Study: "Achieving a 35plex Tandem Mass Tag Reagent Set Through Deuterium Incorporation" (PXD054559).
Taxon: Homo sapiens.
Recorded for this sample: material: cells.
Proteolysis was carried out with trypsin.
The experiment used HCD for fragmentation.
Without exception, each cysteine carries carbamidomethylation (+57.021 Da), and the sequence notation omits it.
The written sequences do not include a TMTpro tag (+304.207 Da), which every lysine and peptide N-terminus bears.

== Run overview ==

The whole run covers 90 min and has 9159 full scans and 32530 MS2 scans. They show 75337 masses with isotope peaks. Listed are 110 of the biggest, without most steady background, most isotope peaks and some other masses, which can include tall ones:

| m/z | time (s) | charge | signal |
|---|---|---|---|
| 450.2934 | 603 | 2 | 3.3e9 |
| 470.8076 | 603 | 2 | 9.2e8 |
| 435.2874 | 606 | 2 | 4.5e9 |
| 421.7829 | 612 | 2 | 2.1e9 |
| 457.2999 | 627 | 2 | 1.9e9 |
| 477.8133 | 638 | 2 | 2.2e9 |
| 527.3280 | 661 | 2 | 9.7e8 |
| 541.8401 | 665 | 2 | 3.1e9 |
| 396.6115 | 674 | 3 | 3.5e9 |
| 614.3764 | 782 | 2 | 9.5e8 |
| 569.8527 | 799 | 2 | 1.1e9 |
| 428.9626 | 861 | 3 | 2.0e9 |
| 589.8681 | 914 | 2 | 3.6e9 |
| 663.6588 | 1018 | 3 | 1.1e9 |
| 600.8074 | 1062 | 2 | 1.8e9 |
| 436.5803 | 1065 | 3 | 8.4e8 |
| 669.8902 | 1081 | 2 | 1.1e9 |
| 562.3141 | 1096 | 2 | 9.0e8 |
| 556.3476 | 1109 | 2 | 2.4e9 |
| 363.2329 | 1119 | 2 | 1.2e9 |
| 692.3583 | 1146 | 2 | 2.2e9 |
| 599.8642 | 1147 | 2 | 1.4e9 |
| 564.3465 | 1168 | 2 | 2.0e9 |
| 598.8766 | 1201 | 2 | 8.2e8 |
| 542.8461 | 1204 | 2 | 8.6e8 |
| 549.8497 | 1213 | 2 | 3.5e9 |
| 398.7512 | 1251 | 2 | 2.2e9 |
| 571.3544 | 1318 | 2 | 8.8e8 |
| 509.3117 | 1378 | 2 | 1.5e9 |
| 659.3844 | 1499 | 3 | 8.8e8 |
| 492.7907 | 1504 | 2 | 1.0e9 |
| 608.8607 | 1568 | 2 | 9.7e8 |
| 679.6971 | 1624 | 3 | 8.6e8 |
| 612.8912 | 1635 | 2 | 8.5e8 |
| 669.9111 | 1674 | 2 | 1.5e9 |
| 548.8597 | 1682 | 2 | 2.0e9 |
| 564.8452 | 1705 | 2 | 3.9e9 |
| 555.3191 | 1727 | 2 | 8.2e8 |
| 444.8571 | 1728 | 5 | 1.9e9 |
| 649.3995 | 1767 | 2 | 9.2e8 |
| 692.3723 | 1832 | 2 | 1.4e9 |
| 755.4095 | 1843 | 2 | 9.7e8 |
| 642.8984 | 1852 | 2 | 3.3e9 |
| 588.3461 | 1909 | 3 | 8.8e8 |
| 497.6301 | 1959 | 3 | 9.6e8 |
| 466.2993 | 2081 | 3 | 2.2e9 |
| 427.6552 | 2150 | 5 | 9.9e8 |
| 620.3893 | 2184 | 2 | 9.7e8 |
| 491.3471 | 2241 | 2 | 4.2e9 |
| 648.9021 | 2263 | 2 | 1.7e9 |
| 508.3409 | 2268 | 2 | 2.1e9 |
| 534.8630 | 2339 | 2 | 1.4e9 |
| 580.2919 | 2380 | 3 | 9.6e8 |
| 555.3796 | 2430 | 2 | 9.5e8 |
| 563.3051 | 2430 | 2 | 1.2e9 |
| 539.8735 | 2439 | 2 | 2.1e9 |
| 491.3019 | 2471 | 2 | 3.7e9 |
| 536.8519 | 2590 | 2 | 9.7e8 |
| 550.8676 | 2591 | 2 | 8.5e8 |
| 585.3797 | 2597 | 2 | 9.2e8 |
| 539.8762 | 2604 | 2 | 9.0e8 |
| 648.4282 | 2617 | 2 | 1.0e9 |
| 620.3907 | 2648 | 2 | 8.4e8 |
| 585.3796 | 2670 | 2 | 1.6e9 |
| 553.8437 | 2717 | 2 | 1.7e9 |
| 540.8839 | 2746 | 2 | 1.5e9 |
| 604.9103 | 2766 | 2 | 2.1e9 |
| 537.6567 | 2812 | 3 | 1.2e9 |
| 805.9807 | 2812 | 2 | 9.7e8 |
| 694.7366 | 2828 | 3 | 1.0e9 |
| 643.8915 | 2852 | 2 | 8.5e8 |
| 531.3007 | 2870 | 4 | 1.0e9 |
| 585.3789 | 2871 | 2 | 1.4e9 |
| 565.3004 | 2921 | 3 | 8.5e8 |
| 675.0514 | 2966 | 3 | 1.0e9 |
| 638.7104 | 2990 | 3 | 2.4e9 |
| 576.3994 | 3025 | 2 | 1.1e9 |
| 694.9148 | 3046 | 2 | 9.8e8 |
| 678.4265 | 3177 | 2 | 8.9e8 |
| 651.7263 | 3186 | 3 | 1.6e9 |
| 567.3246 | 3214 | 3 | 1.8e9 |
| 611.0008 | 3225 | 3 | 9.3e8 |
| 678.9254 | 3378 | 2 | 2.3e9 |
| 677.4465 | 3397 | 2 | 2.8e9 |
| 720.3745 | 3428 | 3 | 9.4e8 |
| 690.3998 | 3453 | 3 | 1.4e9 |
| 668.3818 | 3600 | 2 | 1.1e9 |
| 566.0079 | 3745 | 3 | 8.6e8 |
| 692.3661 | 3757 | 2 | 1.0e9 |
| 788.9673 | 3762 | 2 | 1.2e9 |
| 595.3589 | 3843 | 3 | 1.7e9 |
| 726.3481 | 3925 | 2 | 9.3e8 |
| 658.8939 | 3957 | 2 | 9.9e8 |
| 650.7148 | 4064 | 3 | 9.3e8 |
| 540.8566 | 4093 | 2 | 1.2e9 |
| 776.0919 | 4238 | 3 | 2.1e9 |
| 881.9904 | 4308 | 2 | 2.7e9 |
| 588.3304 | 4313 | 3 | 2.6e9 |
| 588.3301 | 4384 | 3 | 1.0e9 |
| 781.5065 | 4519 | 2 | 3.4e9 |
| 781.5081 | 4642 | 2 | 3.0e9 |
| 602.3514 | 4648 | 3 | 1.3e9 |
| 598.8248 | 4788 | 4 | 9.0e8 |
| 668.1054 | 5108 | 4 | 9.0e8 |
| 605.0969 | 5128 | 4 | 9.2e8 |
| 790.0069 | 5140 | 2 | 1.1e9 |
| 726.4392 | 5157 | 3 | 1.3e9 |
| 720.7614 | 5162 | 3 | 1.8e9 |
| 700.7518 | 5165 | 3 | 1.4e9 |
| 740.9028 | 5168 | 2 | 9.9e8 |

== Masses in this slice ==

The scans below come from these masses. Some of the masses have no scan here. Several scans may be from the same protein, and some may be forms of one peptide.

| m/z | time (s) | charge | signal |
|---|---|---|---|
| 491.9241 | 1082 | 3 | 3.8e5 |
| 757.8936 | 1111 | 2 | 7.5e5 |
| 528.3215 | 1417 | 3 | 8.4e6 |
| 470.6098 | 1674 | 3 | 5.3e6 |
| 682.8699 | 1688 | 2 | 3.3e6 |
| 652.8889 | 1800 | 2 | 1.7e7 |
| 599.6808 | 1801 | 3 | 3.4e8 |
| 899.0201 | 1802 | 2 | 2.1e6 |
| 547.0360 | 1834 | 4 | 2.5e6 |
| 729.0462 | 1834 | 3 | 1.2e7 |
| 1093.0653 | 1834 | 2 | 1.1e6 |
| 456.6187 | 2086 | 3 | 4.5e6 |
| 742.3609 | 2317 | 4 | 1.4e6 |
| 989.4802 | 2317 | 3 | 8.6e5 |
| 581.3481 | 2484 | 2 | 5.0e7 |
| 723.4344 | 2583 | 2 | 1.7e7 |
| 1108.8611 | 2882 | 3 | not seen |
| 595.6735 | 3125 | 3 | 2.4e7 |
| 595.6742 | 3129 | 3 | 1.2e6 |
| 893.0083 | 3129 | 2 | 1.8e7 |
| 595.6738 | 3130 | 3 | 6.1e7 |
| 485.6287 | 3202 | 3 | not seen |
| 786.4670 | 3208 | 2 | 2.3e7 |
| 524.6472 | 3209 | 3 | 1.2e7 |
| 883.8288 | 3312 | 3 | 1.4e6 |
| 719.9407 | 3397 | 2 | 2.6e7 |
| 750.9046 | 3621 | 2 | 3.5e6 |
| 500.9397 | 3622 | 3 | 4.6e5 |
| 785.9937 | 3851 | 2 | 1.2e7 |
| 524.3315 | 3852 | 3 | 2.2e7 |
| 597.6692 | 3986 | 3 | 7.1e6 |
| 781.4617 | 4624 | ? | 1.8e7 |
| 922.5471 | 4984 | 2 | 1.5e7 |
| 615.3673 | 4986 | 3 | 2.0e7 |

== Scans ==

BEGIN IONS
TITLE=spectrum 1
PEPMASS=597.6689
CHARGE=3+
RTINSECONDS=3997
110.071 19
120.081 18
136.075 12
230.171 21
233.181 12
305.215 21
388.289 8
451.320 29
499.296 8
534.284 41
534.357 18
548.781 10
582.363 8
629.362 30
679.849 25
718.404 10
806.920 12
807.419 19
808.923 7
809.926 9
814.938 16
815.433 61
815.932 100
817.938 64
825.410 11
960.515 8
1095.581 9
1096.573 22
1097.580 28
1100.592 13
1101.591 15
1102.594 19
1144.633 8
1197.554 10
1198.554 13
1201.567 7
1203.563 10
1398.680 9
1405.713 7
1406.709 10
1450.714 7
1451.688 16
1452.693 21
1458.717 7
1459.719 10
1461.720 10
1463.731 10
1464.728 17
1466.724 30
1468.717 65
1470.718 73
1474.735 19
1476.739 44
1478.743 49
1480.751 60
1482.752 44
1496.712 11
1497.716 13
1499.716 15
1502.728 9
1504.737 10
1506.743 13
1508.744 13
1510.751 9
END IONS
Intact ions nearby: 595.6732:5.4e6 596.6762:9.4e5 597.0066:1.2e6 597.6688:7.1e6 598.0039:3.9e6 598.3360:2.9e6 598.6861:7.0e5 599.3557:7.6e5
Ions assigned:
* 305.215 = cleaved tag
* 451.320 = y1
* 534.284 = b2
* 582.363 = y2
* 629.362 = y8^2+
* 718.404 = b4
* 960.515 = y5
* 1144.633 = y7
Proposed peptide: NDIAINELMK + a sodium ion in place of a proton (+21.982 Da) (site open)
Confidence: uncertain, 40%
Not ruled out: none of these (uncertain, 60%)

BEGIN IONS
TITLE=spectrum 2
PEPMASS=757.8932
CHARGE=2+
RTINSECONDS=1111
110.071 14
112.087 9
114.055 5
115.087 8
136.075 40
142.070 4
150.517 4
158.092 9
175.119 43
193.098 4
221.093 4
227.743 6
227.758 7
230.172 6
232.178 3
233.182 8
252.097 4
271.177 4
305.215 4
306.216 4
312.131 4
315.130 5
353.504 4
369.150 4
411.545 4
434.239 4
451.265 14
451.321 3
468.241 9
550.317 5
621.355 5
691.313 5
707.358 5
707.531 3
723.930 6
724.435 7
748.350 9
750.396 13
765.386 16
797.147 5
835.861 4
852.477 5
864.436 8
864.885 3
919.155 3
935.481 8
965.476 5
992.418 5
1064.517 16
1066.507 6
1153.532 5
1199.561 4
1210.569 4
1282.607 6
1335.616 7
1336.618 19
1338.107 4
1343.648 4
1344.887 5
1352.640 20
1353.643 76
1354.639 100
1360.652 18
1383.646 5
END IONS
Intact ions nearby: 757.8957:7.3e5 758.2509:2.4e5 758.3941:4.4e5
Ions assigned:
* 112.087 = immonium R-NH3
* 136.075 = immonium Y
* 158.092 = y1-NH3
* 175.119 = y1
* 271.177 = y2-NH3
* 305.215 = cleaved tag
* 315.130 = int. AEN
* 434.239 = y3-NH3
* 451.265 = y3
* 550.317 = b3
* 621.355 = b4
* 748.350 = y6-NH3
* 750.396 = b5
* 765.386 = y6
* 864.436 = b6
* 935.481 = b7
* 965.476 = y8
* 1064.517 = b8
* 1066.507 = y9
* 1153.532 = y10
* 1210.569 = b9-NH3
Proposed peptide: GSTAENAEYLR
Confidence: secure, 99%

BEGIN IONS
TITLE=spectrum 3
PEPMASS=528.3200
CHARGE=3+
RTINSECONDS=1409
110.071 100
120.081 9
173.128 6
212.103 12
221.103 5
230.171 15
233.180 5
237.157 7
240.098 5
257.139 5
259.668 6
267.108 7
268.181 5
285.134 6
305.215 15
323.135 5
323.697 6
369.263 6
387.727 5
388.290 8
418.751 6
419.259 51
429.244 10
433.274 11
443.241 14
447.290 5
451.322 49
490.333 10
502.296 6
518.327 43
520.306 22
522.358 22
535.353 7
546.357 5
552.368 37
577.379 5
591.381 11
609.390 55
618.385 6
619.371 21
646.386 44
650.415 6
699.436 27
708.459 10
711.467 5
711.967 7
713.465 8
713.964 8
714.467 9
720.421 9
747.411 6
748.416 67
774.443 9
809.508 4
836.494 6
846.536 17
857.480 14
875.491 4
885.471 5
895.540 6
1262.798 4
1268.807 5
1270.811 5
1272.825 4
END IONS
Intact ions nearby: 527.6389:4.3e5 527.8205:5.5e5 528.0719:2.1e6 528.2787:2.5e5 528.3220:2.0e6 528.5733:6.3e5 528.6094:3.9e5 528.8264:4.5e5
Ions assigned:
* 305.215 = cleaved tag
* 419.259 = b1
* 451.322 = y1
* 490.333 = a2
* 518.327 = b2
* 522.358 = y2
* 591.381 = y3-H2O
* 609.390 = y3
* 618.385 = a3
* 646.386 = b3
* 708.459 = y4
* 774.443 = b4
* 809.508 = y5
* 857.480 = b5-H2O
* 875.491 = b5
Proposed peptide: NVQQTVSAK
Confidence: secure, 99%
Probable co-eluting peptide: QSVEHFTK, 3+, precursor 528.64. Ions: b2 520.306, y2 552.368, b3 619.371, y3 699.436, b4 748.416, y4 836.494, b5 885.471

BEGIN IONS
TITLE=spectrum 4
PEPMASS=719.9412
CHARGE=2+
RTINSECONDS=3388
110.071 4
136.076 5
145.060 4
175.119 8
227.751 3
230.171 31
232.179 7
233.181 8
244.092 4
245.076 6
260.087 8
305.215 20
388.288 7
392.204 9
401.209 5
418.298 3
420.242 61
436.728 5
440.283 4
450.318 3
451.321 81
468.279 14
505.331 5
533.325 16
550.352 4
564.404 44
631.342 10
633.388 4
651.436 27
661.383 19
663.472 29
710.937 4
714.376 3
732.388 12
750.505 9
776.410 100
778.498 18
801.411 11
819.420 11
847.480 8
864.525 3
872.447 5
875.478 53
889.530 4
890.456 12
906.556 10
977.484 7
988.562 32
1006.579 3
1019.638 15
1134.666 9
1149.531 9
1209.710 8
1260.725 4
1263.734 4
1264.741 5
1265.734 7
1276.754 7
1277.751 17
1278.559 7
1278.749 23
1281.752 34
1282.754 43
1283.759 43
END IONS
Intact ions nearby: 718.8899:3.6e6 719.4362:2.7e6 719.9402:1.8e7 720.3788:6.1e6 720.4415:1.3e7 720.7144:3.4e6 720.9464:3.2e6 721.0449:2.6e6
Ions assigned:
* 244.092 = int. QD
* 305.215 = cleaved tag
* 420.242 = b1
* 451.321 = y1
* 505.331 = a2
* 533.325 = b2
* 564.404 = y2
* 633.388 = a3
* 661.383 = b3
* 663.472 = y3
* 710.937 = parent-H2O^2+
* 776.410 = b4
* 778.498 = y4
* 847.480 = a5
* 875.478 = b5
* 889.530 = y5-NH3
* 906.556 = y5
* 988.562 = b6
* 1019.638 = y6
Proposed peptide: DLQDVLK
Confidence: probable, 90%
Not ruled out: DLQDVIK (outside chance, 10%)
Mass alone cannot separate the I and L versions.
Probable co-eluting peptide: YYTSASGDEMVSLK, 3+, precursor 720.38. Ions: b2 631.342, y3 651.436, b3 732.388, y4 750.505, b4 819.420, b5 890.456, b6 977.484, b8 1149.531

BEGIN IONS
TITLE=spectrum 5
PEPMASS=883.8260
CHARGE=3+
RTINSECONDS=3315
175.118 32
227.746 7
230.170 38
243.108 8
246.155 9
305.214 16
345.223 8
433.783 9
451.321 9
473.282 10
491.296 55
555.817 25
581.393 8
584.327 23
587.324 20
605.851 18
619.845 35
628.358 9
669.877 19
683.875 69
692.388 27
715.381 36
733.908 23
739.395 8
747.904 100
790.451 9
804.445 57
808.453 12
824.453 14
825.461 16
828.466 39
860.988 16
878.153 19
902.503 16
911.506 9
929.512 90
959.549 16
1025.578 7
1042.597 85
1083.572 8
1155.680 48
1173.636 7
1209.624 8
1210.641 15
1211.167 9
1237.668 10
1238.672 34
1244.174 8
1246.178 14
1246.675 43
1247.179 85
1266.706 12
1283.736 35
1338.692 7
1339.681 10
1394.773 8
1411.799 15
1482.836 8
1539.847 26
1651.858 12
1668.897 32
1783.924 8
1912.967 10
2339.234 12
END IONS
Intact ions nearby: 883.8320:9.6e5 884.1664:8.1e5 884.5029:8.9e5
Ions assigned:
* 175.118 = y1
* 243.108 = int. QN
* 246.155 = y2
* 305.214 = cleaved tag
* 345.223 = y3
* 433.783 = b2^2+
* 473.282 = y4
* 491.296 = b3^2+
* 555.817 = b4^2+
* 584.327 = b5^2+
* 587.324 = y5
* 619.845 = b6^2+
* 683.875 = b7^2+
* 715.381 = y6
* 739.395 = b8-NH3^2+
* 747.904 = b8^2+
* 804.445 = b9^2+
* 828.466 = y7
* 860.988 = b10^2+
* 878.153 = parent-NH3^3+
* 902.503 = b11-H2O^2+
* 911.506 = b11^2+
* 929.512 = y8
* 1025.578 = y9-NH3
* 1042.597 = y9
* 1155.680 = y10
* 1238.672 = b6
* 1266.706 = y11-NH3
* 1283.736 = y11
* 1394.773 = y12-NH3
* 1411.799 = y12
* 1482.836 = y13
* 1539.847 = y14
* 1651.858 = y15-NH3
* 1668.897 = y15
* 1783.924 = y16
* 1912.967 = y17
Proposed peptide: KEDEGAQQLLTLQNQVAR
Confidence: probable, 90%

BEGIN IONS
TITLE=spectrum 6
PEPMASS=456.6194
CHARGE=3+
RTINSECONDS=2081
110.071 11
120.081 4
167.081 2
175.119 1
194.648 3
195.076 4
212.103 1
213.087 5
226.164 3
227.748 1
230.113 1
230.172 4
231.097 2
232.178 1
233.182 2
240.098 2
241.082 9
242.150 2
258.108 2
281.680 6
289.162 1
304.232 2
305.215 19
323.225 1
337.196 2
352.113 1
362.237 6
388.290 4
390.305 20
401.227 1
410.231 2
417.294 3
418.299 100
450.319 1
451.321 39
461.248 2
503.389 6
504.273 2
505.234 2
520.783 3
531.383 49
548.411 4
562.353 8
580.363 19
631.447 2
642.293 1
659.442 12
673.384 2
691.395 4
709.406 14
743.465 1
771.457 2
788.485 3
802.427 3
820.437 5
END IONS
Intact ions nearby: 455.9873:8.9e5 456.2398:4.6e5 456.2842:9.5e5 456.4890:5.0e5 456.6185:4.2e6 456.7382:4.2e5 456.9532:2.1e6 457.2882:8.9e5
Ions assigned:
* 226.164 = y1^2+
* 240.098 = int. GAE-H2O
* 242.150 = int. LGA
* 258.108 = int. GAE
* 281.680 = y2-H2O^2+
* 305.215 = cleaved tag
* 390.305 = a1
* 410.231 = y5-H2O^2+
* 418.299 = b1
* 451.321 = y1
* 503.389 = a2
* 531.383 = b2
* 562.353 = y2-H2O
* 580.363 = y2
* 631.447 = a4
* 659.442 = b4
* 691.395 = y3-H2O
* 709.406 = y3
* 788.485 = b5
* 820.437 = y5-NH3
Proposed peptide: LLGAEEK
Confidence: uncertain, 45%
Not ruled out: LIGAEEK (uncertain, 45%)
Mass alone cannot separate the I and L versions.

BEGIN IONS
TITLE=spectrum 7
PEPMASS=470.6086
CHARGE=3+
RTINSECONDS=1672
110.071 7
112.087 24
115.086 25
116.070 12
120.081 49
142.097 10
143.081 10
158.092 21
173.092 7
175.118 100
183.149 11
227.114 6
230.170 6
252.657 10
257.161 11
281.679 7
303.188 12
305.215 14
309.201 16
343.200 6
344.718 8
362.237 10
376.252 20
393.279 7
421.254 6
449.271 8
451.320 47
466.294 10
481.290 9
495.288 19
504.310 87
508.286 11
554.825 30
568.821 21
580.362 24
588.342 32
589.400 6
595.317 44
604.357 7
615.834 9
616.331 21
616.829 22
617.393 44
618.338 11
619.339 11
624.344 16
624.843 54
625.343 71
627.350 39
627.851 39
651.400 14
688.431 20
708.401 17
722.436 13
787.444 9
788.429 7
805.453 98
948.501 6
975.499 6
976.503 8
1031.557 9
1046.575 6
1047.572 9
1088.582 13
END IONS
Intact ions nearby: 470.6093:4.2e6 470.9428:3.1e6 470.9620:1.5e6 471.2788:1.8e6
Ions assigned:
* 112.087 = immonium R-NH3
* 120.081 = immonium F
* 158.092 = y1-NH3
* 175.118 = y1
* 257.161 = y2-NH3
* 303.188 = b3^2+
* 305.215 = cleaved tag
* 343.200 = b4-NH3^2+
* 362.237 = b1
* 421.254 = y3
* 449.271 = b2
* 495.288 = b7^2+
* 508.286 = y4
* 568.821 = b8^2+
* 588.342 = b3-NH3
* 595.317 = y5
* 708.401 = y6
* 787.444 = y7-H2O
* 788.429 = y7-NH3
* 805.453 = y7
* 1031.557 = y9-NH3
Proposed peptide: GSRPLSSFVR
Confidence: secure, 99%

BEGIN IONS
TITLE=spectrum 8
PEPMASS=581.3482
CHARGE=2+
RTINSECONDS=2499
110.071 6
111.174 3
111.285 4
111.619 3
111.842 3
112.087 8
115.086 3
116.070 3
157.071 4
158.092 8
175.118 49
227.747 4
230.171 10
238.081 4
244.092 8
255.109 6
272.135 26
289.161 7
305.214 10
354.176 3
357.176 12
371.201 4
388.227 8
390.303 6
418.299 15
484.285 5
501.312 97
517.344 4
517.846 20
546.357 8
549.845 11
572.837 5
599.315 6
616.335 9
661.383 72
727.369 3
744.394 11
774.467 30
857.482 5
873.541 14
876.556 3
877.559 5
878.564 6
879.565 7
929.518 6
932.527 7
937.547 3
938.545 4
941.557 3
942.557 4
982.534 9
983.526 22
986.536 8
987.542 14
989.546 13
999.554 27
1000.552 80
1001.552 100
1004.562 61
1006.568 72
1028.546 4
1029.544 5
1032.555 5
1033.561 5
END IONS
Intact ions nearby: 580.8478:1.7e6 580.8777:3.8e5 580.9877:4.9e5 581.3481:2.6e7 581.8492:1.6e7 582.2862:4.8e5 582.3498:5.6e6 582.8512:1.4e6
Ions assigned:
* 112.087 = immonium R-NH3
* 158.092 = y1-NH3
* 175.118 = y1
* 272.135 = y2-NH3
* 289.161 = y2
* 305.214 = cleaved tag
* 357.176 = int. QDL
* 371.201 = y3-NH3
* 388.227 = y3
* 390.303 = a1
* 418.299 = b1
* 484.285 = y4-NH3
* 501.312 = y4
* 546.357 = b2
* 572.837 = parent-NH3^2+
* 599.315 = y5-NH3
* 616.335 = y5
* 661.383 = b3
* 727.369 = y6-NH3
* 744.394 = y6
* 774.467 = b4
* 873.541 = b5
Proposed peptide: LQDLVNR
Confidence: secure, 99%

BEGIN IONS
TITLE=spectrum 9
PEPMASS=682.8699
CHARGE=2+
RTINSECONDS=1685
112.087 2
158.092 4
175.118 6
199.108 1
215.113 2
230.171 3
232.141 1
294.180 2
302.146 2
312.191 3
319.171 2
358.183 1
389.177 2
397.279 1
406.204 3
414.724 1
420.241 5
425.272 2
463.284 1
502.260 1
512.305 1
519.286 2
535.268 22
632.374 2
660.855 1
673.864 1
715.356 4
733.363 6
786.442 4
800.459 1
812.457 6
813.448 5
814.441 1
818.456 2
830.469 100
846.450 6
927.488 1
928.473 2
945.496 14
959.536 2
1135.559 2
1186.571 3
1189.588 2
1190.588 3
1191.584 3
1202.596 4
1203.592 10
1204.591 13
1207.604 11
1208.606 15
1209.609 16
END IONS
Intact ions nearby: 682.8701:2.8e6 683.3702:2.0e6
Ions assigned:
* 112.087 = immonium R-NH3
* 158.092 = y1-NH3
* 175.118 = y1
* 199.108 = int. PT
* 215.113 = y2-NH3
* 232.141 = y2
* 294.180 = int. PTL-H2O
* 302.146 = y3-NH3
* 312.191 = int. PTL
* 319.171 = y3
* 389.177 = y4-NH3
* 406.204 = y4
* 420.241 = b1
* 425.272 = int. PTLL
* 502.260 = y5-NH3
* 512.305 = int. PTLLS
* 519.286 = y5
* 535.268 = b2
* 632.374 = y6
* 673.864 = parent-H2O^2+
* 715.356 = b4-H2O
* 733.363 = b4
* 812.457 = y8-H2O
* 813.448 = y8-NH3
* 818.456 = a5
* 830.469 = y8
* 846.450 = b5
* 927.488 = y9-H2O
* 928.473 = y9-NH3
* 945.496 = y9
* 959.536 = b6
Proposed peptide: DDPTLLSSGR
Confidence: secure, 99%

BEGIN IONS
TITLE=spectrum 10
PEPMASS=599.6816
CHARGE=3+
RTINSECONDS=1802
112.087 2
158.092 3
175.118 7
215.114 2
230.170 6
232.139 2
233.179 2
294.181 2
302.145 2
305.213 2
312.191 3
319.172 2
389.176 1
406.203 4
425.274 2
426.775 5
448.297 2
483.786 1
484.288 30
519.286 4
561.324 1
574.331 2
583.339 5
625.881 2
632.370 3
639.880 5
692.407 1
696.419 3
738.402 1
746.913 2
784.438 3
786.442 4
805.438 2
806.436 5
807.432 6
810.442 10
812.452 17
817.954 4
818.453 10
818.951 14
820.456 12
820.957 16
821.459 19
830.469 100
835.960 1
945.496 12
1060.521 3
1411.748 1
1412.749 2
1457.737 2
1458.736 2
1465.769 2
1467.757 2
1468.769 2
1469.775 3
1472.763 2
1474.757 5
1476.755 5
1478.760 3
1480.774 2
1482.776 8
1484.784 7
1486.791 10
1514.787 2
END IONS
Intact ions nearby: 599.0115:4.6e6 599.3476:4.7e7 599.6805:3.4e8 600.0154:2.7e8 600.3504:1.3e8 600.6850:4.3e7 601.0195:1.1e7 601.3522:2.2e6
Compared with scan 9, the neutral mass is about 432.30 Da heavier. Recurring here: that scan's y1, y2, y3, y4, y5, y6, y8 and y9.
Ions assigned:
* 112.087 = immonium R-NH3
* 158.092 = y1-NH3
* 175.118 = y1
* 215.114 = y2-NH3
* 232.139 = y2
* 294.181 = int. PTL-H2O
* 302.145 = y3-NH3
* 305.213 = cleaved tag
* 312.191 = int. PTL
* 319.172 = y3
* 389.176 = y4-NH3
* 406.203 = y4
* 425.274 = int. PTLL
* 426.775 = b2^2+
* 484.288 = b3^2+
* 519.286 = y5
* 574.331 = b5-H2O^2+
* 583.339 = b5^2+
* 632.370 = y6
* 639.880 = b6^2+
* 696.419 = b7^2+
* 812.452 = y8-H2O
* 830.469 = y8
* 945.496 = y9
* 1060.521 = y10
Proposed peptide: KDDPTLLSSGR
Confidence: secure, 99%

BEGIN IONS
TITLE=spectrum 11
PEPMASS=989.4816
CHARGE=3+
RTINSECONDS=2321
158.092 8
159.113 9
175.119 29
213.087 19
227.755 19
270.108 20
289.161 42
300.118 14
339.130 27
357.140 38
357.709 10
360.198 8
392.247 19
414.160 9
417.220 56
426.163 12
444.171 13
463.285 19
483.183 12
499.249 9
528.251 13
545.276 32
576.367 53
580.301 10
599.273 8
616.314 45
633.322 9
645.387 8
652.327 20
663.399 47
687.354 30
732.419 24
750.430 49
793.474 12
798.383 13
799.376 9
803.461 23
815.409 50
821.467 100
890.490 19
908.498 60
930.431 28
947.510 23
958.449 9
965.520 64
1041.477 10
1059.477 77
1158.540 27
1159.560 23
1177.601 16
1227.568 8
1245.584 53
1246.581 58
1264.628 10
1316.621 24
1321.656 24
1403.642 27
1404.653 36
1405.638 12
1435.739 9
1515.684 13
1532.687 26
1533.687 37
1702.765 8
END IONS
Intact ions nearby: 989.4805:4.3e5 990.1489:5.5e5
Ions assigned:
* 158.092 = y1-NH3
* 175.119 = y1
* 213.087 = int. PD
* 270.108 = int. GPD
* 289.161 = y3
* 300.118 = int. PDS
* 357.140 = int. SGPD
* 360.198 = y4
* 392.247 = b1
* 417.220 = y5
* 444.171 = int. EDQA
* 463.285 = b2
* 528.251 = y6-NH3
* 545.276 = y6
* 576.367 = b3
* 616.314 = y7
* 645.387 = b4-H2O
* 663.399 = b4
* 687.354 = y8
* 732.419 = b5-H2O
* 750.430 = b5
* 793.474 = a6
* 798.383 = y9-NH3
* 803.461 = b6-H2O
* 815.409 = y9
* 821.467 = b6
* 890.490 = b7-H2O
* 908.498 = b7
* 930.431 = y10
* 947.510 = b8-H2O
* 965.520 = b8
* 1041.477 = y11-H2O
* 1059.477 = y11
* 1158.540 = y12
* 1177.601 = b10
* 1227.568 = y13-H2O
* 1245.584 = y13
* 1246.581 = y13 13C
* 1264.628 = b11
* 1316.621 = y14
* 1321.656 = b12
* 1403.642 = y15
* 1404.653 = y15 13C
* 1515.684 = y16-NH3
* 1532.687 = y16
* 1533.687 = y16 13C
Proposed peptide: SALSSASGPDSGIESASVEDQAAQGAGGR
Confidence: secure, 99%

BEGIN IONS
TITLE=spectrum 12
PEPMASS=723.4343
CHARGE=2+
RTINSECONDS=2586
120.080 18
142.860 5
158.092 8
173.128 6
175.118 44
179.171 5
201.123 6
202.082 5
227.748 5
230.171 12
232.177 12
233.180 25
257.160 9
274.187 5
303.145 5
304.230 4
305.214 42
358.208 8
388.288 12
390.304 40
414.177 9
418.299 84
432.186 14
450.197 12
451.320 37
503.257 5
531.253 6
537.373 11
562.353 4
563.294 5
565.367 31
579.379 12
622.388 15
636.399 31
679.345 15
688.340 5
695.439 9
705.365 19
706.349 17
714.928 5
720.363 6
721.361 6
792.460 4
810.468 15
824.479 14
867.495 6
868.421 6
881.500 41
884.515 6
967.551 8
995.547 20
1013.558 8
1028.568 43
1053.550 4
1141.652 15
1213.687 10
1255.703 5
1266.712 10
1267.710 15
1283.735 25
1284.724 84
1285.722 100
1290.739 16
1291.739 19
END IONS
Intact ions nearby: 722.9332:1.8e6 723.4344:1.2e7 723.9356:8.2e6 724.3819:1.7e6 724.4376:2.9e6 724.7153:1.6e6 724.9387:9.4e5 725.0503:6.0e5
Ions assigned:
* 120.080 = immonium F
* 305.214 = cleaved tag
* 390.304 = a1
* 418.299 = b1
* 451.320 = y1
* 537.373 = a2
* 562.353 = y2-NH3
* 565.367 = b2
* 579.379 = y2
* 622.388 = b3
* 636.399 = y3
* 792.460 = b5-H2O
* 810.468 = b5
* 824.479 = y5
* 867.495 = b6
* 881.500 = y6
* 967.551 = a7
* 995.547 = b7
* 1028.568 = y7
Proposed peptide: LFGTSGQK
Confidence: secure, 99%

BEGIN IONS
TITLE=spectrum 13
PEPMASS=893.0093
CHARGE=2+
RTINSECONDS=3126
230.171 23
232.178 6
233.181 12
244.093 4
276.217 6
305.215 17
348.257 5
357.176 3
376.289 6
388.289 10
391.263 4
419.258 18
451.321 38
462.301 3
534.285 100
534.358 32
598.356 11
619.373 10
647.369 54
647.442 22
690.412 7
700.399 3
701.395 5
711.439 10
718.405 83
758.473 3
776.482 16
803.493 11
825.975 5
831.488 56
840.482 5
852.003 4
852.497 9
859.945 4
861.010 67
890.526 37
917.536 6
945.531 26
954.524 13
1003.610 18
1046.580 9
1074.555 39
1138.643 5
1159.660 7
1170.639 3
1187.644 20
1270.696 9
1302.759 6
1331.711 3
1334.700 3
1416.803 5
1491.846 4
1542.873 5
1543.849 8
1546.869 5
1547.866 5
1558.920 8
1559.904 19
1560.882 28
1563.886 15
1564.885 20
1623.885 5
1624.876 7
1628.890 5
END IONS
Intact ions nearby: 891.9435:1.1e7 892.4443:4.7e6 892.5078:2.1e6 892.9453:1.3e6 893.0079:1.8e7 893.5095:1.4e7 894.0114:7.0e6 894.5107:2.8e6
Ions assigned:
* 244.093 = int. NE
* 305.215 = cleaved tag
* 357.176 = int. INE
* 391.263 = a1
* 419.258 = b1
* 451.321 = y1
* 534.285 = b2
* 534.358 = y2-CH4SO
* 598.356 = y2
* 619.373 = a3
* 647.369 = b3
* 647.442 = y3-CH4SO
* 690.412 = a4
* 700.399 = b4-H2O
* 711.439 = y3
* 718.405 = b4
* 776.482 = y4-CH4SO
* 803.493 = a5
* 831.488 = b5
* 840.482 = y4
* 861.010 = parent-CH4SO^2+
* 890.526 = y5-CH4SO
* 917.536 = a6
* 945.531 = b6
* 954.524 = y5
* 1003.610 = y6-CH4SO
* 1138.643 = y7
* 1159.660 = a8
* 1170.639 = b8-NH3
* 1187.644 = b8
* 1270.696 = b9-CH4SO
* 1302.759 = y9-CH4SO
* 1334.700 = b9
Proposed peptide: NDIAINELM(ox)K
Confidence: secure, 99%

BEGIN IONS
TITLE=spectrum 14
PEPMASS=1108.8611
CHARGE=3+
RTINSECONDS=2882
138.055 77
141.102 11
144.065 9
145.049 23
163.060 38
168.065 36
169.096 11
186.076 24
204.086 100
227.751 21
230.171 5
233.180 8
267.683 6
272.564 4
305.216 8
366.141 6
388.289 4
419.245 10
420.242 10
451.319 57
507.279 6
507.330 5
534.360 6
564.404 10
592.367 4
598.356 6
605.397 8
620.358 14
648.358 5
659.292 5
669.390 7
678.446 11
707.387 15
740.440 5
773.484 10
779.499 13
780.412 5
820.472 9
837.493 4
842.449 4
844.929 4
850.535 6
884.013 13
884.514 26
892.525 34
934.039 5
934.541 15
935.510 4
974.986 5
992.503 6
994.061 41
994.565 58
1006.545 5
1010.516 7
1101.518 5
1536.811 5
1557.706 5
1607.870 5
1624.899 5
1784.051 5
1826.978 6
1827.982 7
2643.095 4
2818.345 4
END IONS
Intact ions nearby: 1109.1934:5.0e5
Ions assigned:
* 138.055 = oxonium HexNAc fragment
* 144.065 = oxonium HexNAc fragment
* 168.065 = oxonium HexNAc-2H2O
* 186.076 = oxonium HexNAc-H2O
* 204.086 = oxonium HexNAc
* 305.216 = cleaved tag
* 366.141 = oxonium HexHexNAc
* 420.242 = b1
* 451.319 = y1
* 507.279 = b2
* 564.404 = y2
* 592.367 = a3
* 620.358 = b3
* 678.446 = y3
* 707.387 = b4
* 779.499 = y4
* 820.472 = b5
* 850.535 = y5
* 892.525 = Y0^2+
* 994.061 = Y1^2+
* 994.565 = Y1^2+ 13C
* 1784.051 = Y0
Proposed peptide: DSLSIN(HexNAc2Hex7)ATNIK
Confidence: probable, 90%

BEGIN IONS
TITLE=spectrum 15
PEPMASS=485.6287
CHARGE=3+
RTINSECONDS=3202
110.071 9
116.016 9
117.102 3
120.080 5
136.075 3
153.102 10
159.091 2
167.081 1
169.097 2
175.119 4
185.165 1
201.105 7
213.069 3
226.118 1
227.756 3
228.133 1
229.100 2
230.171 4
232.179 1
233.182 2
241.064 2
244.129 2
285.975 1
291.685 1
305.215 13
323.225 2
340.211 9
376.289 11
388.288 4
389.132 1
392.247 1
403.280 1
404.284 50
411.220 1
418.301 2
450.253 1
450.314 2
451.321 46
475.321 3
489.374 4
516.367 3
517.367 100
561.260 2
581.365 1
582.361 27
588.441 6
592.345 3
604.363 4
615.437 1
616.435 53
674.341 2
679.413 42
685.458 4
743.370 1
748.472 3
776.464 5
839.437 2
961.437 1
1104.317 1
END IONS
Ions assigned:
* 201.105 = int. PM-CO
* 229.100 = int. PM
* 291.685 = y2^2+
* 305.215 = cleaved tag
* 340.211 = y3^2+
* 376.289 = a1
* 389.132 = int. CPM
* 404.284 = b1
* 451.321 = y1
* 489.374 = a2
* 517.367 = b2
* 582.361 = y2
* 588.441 = a3
* 616.435 = b3
* 679.413 = y3
* 748.472 = a4
* 776.464 = b4
* 839.437 = y4
Proposed peptide: VLVCPMK
Confidence: secure, 98%

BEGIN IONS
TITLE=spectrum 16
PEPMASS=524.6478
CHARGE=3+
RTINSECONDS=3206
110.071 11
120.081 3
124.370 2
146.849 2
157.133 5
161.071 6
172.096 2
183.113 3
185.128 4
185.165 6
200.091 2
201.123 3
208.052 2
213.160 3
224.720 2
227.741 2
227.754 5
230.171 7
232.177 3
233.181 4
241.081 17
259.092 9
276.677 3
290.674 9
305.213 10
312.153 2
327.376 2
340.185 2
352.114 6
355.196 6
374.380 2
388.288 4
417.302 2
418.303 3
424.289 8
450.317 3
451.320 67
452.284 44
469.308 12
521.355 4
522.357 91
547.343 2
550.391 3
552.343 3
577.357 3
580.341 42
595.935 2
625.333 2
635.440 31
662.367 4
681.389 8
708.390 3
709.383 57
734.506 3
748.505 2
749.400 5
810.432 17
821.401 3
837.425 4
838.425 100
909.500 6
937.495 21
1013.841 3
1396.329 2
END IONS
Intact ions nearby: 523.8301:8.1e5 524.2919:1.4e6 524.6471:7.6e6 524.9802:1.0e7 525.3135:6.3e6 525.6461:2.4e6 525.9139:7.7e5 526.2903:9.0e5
Ions assigned:
* 120.081 = immonium F
* 157.133 = int. LA-CO
* 185.128 = int. LA
* 185.165 = int. VL-CO
* 213.160 = int. VL
* 241.081 = int. EE-H2O
* 259.092 = int. EE
* 305.213 = cleaved tag
* 424.289 = a1
* 451.320 = y1
* 452.284 = b1
* 522.357 = y2
* 552.343 = a2
* 580.341 = b2
* 635.440 = y3
* 681.389 = a3
* 709.383 = b3
* 734.506 = y4
* 810.432 = a4
* 821.401 = b4-NH3
* 838.425 = b4
* 909.500 = a5
* 937.495 = b5
Proposed peptide: FQEEVLAK
Confidence: secure, 99%

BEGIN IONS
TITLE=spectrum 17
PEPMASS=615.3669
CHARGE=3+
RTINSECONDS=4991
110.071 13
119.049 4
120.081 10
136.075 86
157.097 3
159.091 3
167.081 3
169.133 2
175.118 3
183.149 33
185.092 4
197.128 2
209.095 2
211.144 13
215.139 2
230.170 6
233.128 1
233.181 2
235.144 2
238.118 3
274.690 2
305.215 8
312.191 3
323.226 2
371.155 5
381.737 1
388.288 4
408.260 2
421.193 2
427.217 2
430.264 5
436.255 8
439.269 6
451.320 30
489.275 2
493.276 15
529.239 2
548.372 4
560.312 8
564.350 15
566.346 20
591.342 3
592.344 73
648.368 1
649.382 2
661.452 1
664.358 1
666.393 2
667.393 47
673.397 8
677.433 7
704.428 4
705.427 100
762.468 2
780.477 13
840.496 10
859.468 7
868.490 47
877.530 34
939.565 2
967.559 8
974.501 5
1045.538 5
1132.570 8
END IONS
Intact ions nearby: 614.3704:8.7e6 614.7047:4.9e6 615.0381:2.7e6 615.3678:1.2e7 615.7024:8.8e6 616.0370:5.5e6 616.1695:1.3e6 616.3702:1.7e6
Ions assigned:
* 136.075 = immonium Y
* 157.097 = int. GV
* 169.133 = int. VP-CO
* 183.149 = int. PL-CO
* 197.128 = int. VP
* 211.144 = int. PL
* 215.139 = int. LT
* 305.215 = cleaved tag
* 312.191 = int. PLT
* 381.737 = y4-H2O^2+
* 408.260 = a1
* 427.217 = int. PLTD
* 430.264 = y5-H2O^2+
* 436.255 = b1
* 439.269 = y5^2+
* 451.320 = y1
* 493.276 = b2
* 564.350 = a3
* 566.346 = y2
* 592.344 = b3
* 649.382 = y3-H2O
* 667.393 = y3
* 677.433 = a4
* 705.427 = b4
* 762.468 = y4-H2O
* 780.477 = y4
* 840.496 = a5
* 868.490 = b5
* 877.530 = y5
* 939.565 = a6
* 967.559 = b6
Proposed peptide: MGVIYVPLTDK
Confidence: secure, 99%

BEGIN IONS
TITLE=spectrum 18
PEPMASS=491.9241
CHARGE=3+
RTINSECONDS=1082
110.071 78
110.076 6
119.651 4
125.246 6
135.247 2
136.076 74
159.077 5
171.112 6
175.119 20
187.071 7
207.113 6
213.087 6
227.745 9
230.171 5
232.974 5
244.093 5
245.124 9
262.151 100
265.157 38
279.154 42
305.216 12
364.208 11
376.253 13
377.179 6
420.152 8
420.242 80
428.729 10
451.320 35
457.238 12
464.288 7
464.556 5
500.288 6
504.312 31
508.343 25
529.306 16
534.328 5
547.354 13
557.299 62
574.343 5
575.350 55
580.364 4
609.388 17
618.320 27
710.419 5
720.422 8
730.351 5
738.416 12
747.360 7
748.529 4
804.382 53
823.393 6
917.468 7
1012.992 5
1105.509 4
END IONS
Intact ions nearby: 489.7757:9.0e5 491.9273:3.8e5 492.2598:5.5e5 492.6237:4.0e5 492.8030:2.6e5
Ions assigned:
* 110.071 = immonium H
* 159.077 = int. GE-CO
* 171.112 = int. LG
* 175.119 = y1
* 187.071 = int. GE
* 244.093 = int. GEG
* 245.124 = y2-NH3
* 262.151 = y2
* 279.154 = b2^2+
* 305.216 = cleaved tag
* 364.208 = b4^2+
* 377.179 = y3
* 420.242 = b1
* 428.729 = b5^2+
* 457.238 = b6^2+
* 529.306 = a2
* 557.299 = b2
* 618.320 = y6
* 747.360 = y7
* 804.382 = y8
* 917.468 = y9
Proposed peptide: DHLGEGLADSR
Confidence: secure, 99%

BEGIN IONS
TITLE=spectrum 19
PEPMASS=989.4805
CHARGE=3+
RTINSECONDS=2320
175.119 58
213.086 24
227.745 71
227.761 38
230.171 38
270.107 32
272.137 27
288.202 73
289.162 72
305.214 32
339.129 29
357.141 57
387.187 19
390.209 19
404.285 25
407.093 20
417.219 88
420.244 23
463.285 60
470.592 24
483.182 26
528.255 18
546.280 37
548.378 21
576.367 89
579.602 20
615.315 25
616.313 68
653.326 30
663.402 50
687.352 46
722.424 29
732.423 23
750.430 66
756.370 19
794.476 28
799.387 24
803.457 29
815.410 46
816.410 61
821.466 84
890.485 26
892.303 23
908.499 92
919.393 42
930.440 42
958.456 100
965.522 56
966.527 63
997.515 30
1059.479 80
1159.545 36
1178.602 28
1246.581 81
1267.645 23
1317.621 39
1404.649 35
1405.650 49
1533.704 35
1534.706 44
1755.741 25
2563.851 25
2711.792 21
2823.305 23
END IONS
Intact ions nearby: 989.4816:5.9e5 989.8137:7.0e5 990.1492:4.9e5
Same precursor as scan 11 and at about the same time. Shared peaks include scan 11's y1, y3, y5, y7, y8, y9, y10 and y11.
Ions assigned:
* 175.119 = y1
* 213.086 = int. PD
* 270.107 = int. GPD
* 272.137 = y3-NH3
* 289.162 = y3
* 305.214 = cleaved tag
* 357.141 = int. SGPD
* 387.187 = int. SGIE
* 417.219 = y5
* 463.285 = b2
* 528.255 = y6-NH3
* 576.367 = b3
* 616.313 = y7
* 663.402 = b4
* 687.352 = y8
* 732.423 = b5-H2O
* 750.430 = b5
* 803.457 = b6-H2O
* 815.410 = y9
* 821.466 = b6
* 890.485 = b7-H2O
* 908.499 = b7
* 930.440 = y10
* 965.522 = b8
* 966.527 = b8 13C
* 1059.479 = y11
Proposed peptide: SALSSASGPDSGIESASVEDQAAQGAGGR
Confidence: secure, 99%

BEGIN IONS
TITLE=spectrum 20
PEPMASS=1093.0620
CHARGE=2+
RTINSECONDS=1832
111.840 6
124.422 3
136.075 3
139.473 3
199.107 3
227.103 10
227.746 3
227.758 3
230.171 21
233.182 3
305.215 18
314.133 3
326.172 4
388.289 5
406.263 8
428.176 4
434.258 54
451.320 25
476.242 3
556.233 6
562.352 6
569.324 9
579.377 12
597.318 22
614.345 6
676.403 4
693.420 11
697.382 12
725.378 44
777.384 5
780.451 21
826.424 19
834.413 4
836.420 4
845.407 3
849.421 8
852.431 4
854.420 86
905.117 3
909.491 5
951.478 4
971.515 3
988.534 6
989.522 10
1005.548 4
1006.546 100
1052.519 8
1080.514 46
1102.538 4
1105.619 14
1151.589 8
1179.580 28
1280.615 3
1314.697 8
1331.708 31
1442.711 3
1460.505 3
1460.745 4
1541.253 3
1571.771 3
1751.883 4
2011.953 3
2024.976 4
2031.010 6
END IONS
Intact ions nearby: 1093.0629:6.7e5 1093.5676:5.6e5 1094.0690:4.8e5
Ions assigned:
* 136.075 = immonium Y
* 199.107 = int. EP-CO
* 227.103 = int. EP
* 305.215 = cleaved tag
* 314.133 = int. PES
* 326.172 = int. PEV
* 406.263 = a1
* 428.176 = int. PESN
* 434.258 = b1
* 451.320 = y1
* 556.233 = int. PESNQ
* 562.352 = y2-NH3
* 569.324 = a2
* 579.377 = y2
* 597.318 = b2
* 693.420 = y3
* 697.382 = a3
* 725.378 = b3
* 780.451 = y4
* 826.424 = a4
* 854.420 = b4
* 909.491 = y5
* 951.478 = b5
* 988.534 = y6-H2O
* 989.522 = y6-NH3
* 1006.546 = y6
* 1052.519 = a6
* 1080.514 = b6
* 1105.619 = y7
* 1151.589 = a7
* 1179.580 = b7
* 1331.708 = y9
* 1460.745 = y10
* 1571.771 = y11-NH3
* 1751.883 = y12
Proposed peptide: EYQEPEVPESNQK
Confidence: secure, 99%

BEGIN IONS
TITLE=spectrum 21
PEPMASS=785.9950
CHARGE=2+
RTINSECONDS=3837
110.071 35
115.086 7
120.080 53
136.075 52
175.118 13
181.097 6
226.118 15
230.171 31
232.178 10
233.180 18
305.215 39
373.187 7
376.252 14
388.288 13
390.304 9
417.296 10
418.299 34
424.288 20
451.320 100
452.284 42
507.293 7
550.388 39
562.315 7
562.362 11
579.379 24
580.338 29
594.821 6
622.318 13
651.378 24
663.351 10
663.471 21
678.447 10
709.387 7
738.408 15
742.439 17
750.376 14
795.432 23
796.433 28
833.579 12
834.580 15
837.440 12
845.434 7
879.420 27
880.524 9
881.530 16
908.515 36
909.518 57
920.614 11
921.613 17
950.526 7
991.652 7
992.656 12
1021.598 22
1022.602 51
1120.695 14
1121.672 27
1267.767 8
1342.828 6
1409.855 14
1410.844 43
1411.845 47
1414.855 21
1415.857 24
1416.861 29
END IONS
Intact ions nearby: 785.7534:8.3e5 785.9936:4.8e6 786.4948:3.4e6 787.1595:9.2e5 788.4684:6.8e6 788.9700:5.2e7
Ions assigned:
* 120.080 = immonium F
* 305.215 = cleaved tag
* 417.296 = y5^2+
* 424.288 = a1
* 451.320 = y1
* 452.284 = b1
* 550.388 = y2
* 580.338 = b2
* 651.378 = b3
* 663.471 = y3
* 738.408 = b4
* 795.432 = b5
* 833.579 = y5
* 880.524 = a6
* 908.515 = b6
* 920.614 = y6
* 991.652 = y7
* 1021.598 = b7
Proposed peptide: FQASGLIVK
Confidence: secure, 99%

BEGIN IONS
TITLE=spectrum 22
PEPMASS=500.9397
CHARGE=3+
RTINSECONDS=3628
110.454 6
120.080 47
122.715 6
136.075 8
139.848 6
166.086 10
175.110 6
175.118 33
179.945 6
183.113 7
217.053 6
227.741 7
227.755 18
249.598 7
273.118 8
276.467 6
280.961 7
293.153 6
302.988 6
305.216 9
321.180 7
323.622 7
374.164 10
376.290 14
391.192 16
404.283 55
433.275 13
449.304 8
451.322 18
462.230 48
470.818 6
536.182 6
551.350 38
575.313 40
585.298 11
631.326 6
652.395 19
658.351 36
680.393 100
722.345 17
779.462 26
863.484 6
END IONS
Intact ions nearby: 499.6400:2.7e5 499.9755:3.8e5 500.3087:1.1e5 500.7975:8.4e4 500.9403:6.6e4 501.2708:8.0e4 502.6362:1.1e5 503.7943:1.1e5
Ions assigned:
* 120.080 = immonium F
* 175.118 = y1
* 273.118 = y2-NH3
* 305.216 = cleaved tag
* 374.164 = y3-NH3
* 376.290 = a1
* 391.192 = y3
* 404.283 = b1
* 462.230 = y4
* 551.350 = b2
* 575.313 = y5
* 652.395 = a3
* 658.351 = y6-CH4SO
* 680.393 = b3
* 722.345 = y6
* 779.462 = b4
Proposed peptide: VFEVM(ox)LATDR
Confidence: secure, 99%

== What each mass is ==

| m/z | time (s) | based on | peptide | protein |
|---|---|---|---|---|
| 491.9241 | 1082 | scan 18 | DHLGEGLADSR | KIF7 |
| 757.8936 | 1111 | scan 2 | GSTAENAEYLR | EGFR |
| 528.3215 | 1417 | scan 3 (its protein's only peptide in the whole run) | NVQQTVSAK | MED6 (rests on one peptide) |
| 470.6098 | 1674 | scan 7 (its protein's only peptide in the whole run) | GSRPLSSFVR | POM121 (rests on one peptide) |
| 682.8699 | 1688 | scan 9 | DDPTLLSSGR | PCMT1 |
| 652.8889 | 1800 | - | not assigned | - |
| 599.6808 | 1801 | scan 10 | KDDPTLLSSGR | PCMT1 |
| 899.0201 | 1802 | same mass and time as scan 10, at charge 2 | KDDPTLLSSGR | PCMT1 |
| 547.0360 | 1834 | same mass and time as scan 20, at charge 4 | EYQEPEVPESNQK | TTK |
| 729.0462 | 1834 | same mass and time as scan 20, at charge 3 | EYQEPEVPESNQK | TTK |
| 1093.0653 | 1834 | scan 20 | EYQEPEVPESNQK | TTK |
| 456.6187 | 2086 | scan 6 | LLGAEEK (I or L uncertain) | EGFR (or a close relative) |
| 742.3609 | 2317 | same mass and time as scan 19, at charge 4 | SALSSASGPDSGIESASVEDQAAQGAGGR | KIF7 |
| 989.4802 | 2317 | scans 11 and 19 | SALSSASGPDSGIESASVEDQAAQGAGGR | KIF7 |
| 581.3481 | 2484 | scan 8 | LQDLVNR | RBBP5 |
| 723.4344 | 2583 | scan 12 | LFGTSGQK | EGFR |
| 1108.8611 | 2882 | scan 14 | DSLSIN(HexNAc2Hex7)ATNIK | EGFR |
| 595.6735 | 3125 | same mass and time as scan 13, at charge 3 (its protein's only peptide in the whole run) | NDIAINELM(ox)K | PSMD7 (rests on one peptide) |
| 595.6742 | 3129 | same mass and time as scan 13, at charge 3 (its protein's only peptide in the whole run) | NDIAINELM(ox)K | PSMD7 (rests on one peptide) |
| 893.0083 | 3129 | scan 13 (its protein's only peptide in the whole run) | NDIAINELM(ox)K | PSMD7 (rests on one peptide) |
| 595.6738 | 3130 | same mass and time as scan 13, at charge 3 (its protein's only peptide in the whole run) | NDIAINELM(ox)K | PSMD7 (rests on one peptide) |
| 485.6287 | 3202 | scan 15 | VLVCPMK | RBBP5 |
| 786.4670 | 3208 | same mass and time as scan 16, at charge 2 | FQEEVLAK | ASCC1 |
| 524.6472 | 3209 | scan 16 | FQEEVLAK | ASCC1 |
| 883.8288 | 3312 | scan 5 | KEDEGAQQLLTLQNQVAR | KIF7 |
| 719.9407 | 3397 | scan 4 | DLQDVLK | TTK (or a close relative) |
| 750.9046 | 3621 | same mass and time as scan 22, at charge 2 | VFEVM(ox)LATDR | PCMT1 |
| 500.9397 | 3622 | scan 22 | VFEVM(ox)LATDR | PCMT1 |
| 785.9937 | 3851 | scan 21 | FQASGLIVK | ASCC1 |
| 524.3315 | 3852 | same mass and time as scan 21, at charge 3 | FQASGLIVK | ASCC1 |
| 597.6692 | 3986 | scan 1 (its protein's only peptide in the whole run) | NDIAINELMK with a sodium ion in place of a proton (+21.982 Da) (unlocalised) (only a guess) | PSMD7, if the peptide is right (rests on one peptide) |
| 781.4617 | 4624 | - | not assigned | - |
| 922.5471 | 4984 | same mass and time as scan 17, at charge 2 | MGVIYVPLTDK | PCMT1 |
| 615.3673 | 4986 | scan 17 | MGVIYVPLTDK | PCMT1 |

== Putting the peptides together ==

- Scans 2, 6, 12 and 14: 4 peptides of Epidermal growth factor receptor (EGFR, P00533). These scans cover residues 347-357, 480-487, 861-867 and 1189-1199 of its 1210 residues. 1 of the peptides could also come from a close relative.
- Scans 4 and 20: 2 peptides of Dual specificity protein kinase TTK (TTK, P33981). These scans cover residues 373-385 and 763-769 of its 857 residues. 1 of the peptides could also come from a close relative.
- Scans 5, 11, 18 and 19: 3 peptides of Kinesin-like protein KIF7 (KIF7, Q2M1P5). These scans cover residues 452-498 and 1173-1183 of its 1343 residues.
- Scans 8 and 15: 2 peptides of Retinoblastoma-binding protein 5 (RBBP5, Q15291). These scans cover residues 123-129 and 245-251 of its 538 residues.
- Scans 9, 10, 17 and 22: 4 peptides of Protein-L-isoaspartate(D-aspartate) O-methyltransferase (PCMT1, P22061). These scans cover residues 28-37, 125-135 and 209-219 of its 227 residues.
- Scans 16 and 21: 2 peptides of Activating signal cointegrator 1 complex subunit 1 (ASCC1, Q8N9N2). These scans cover residues 181-188 and 289-297 of its 400 residues.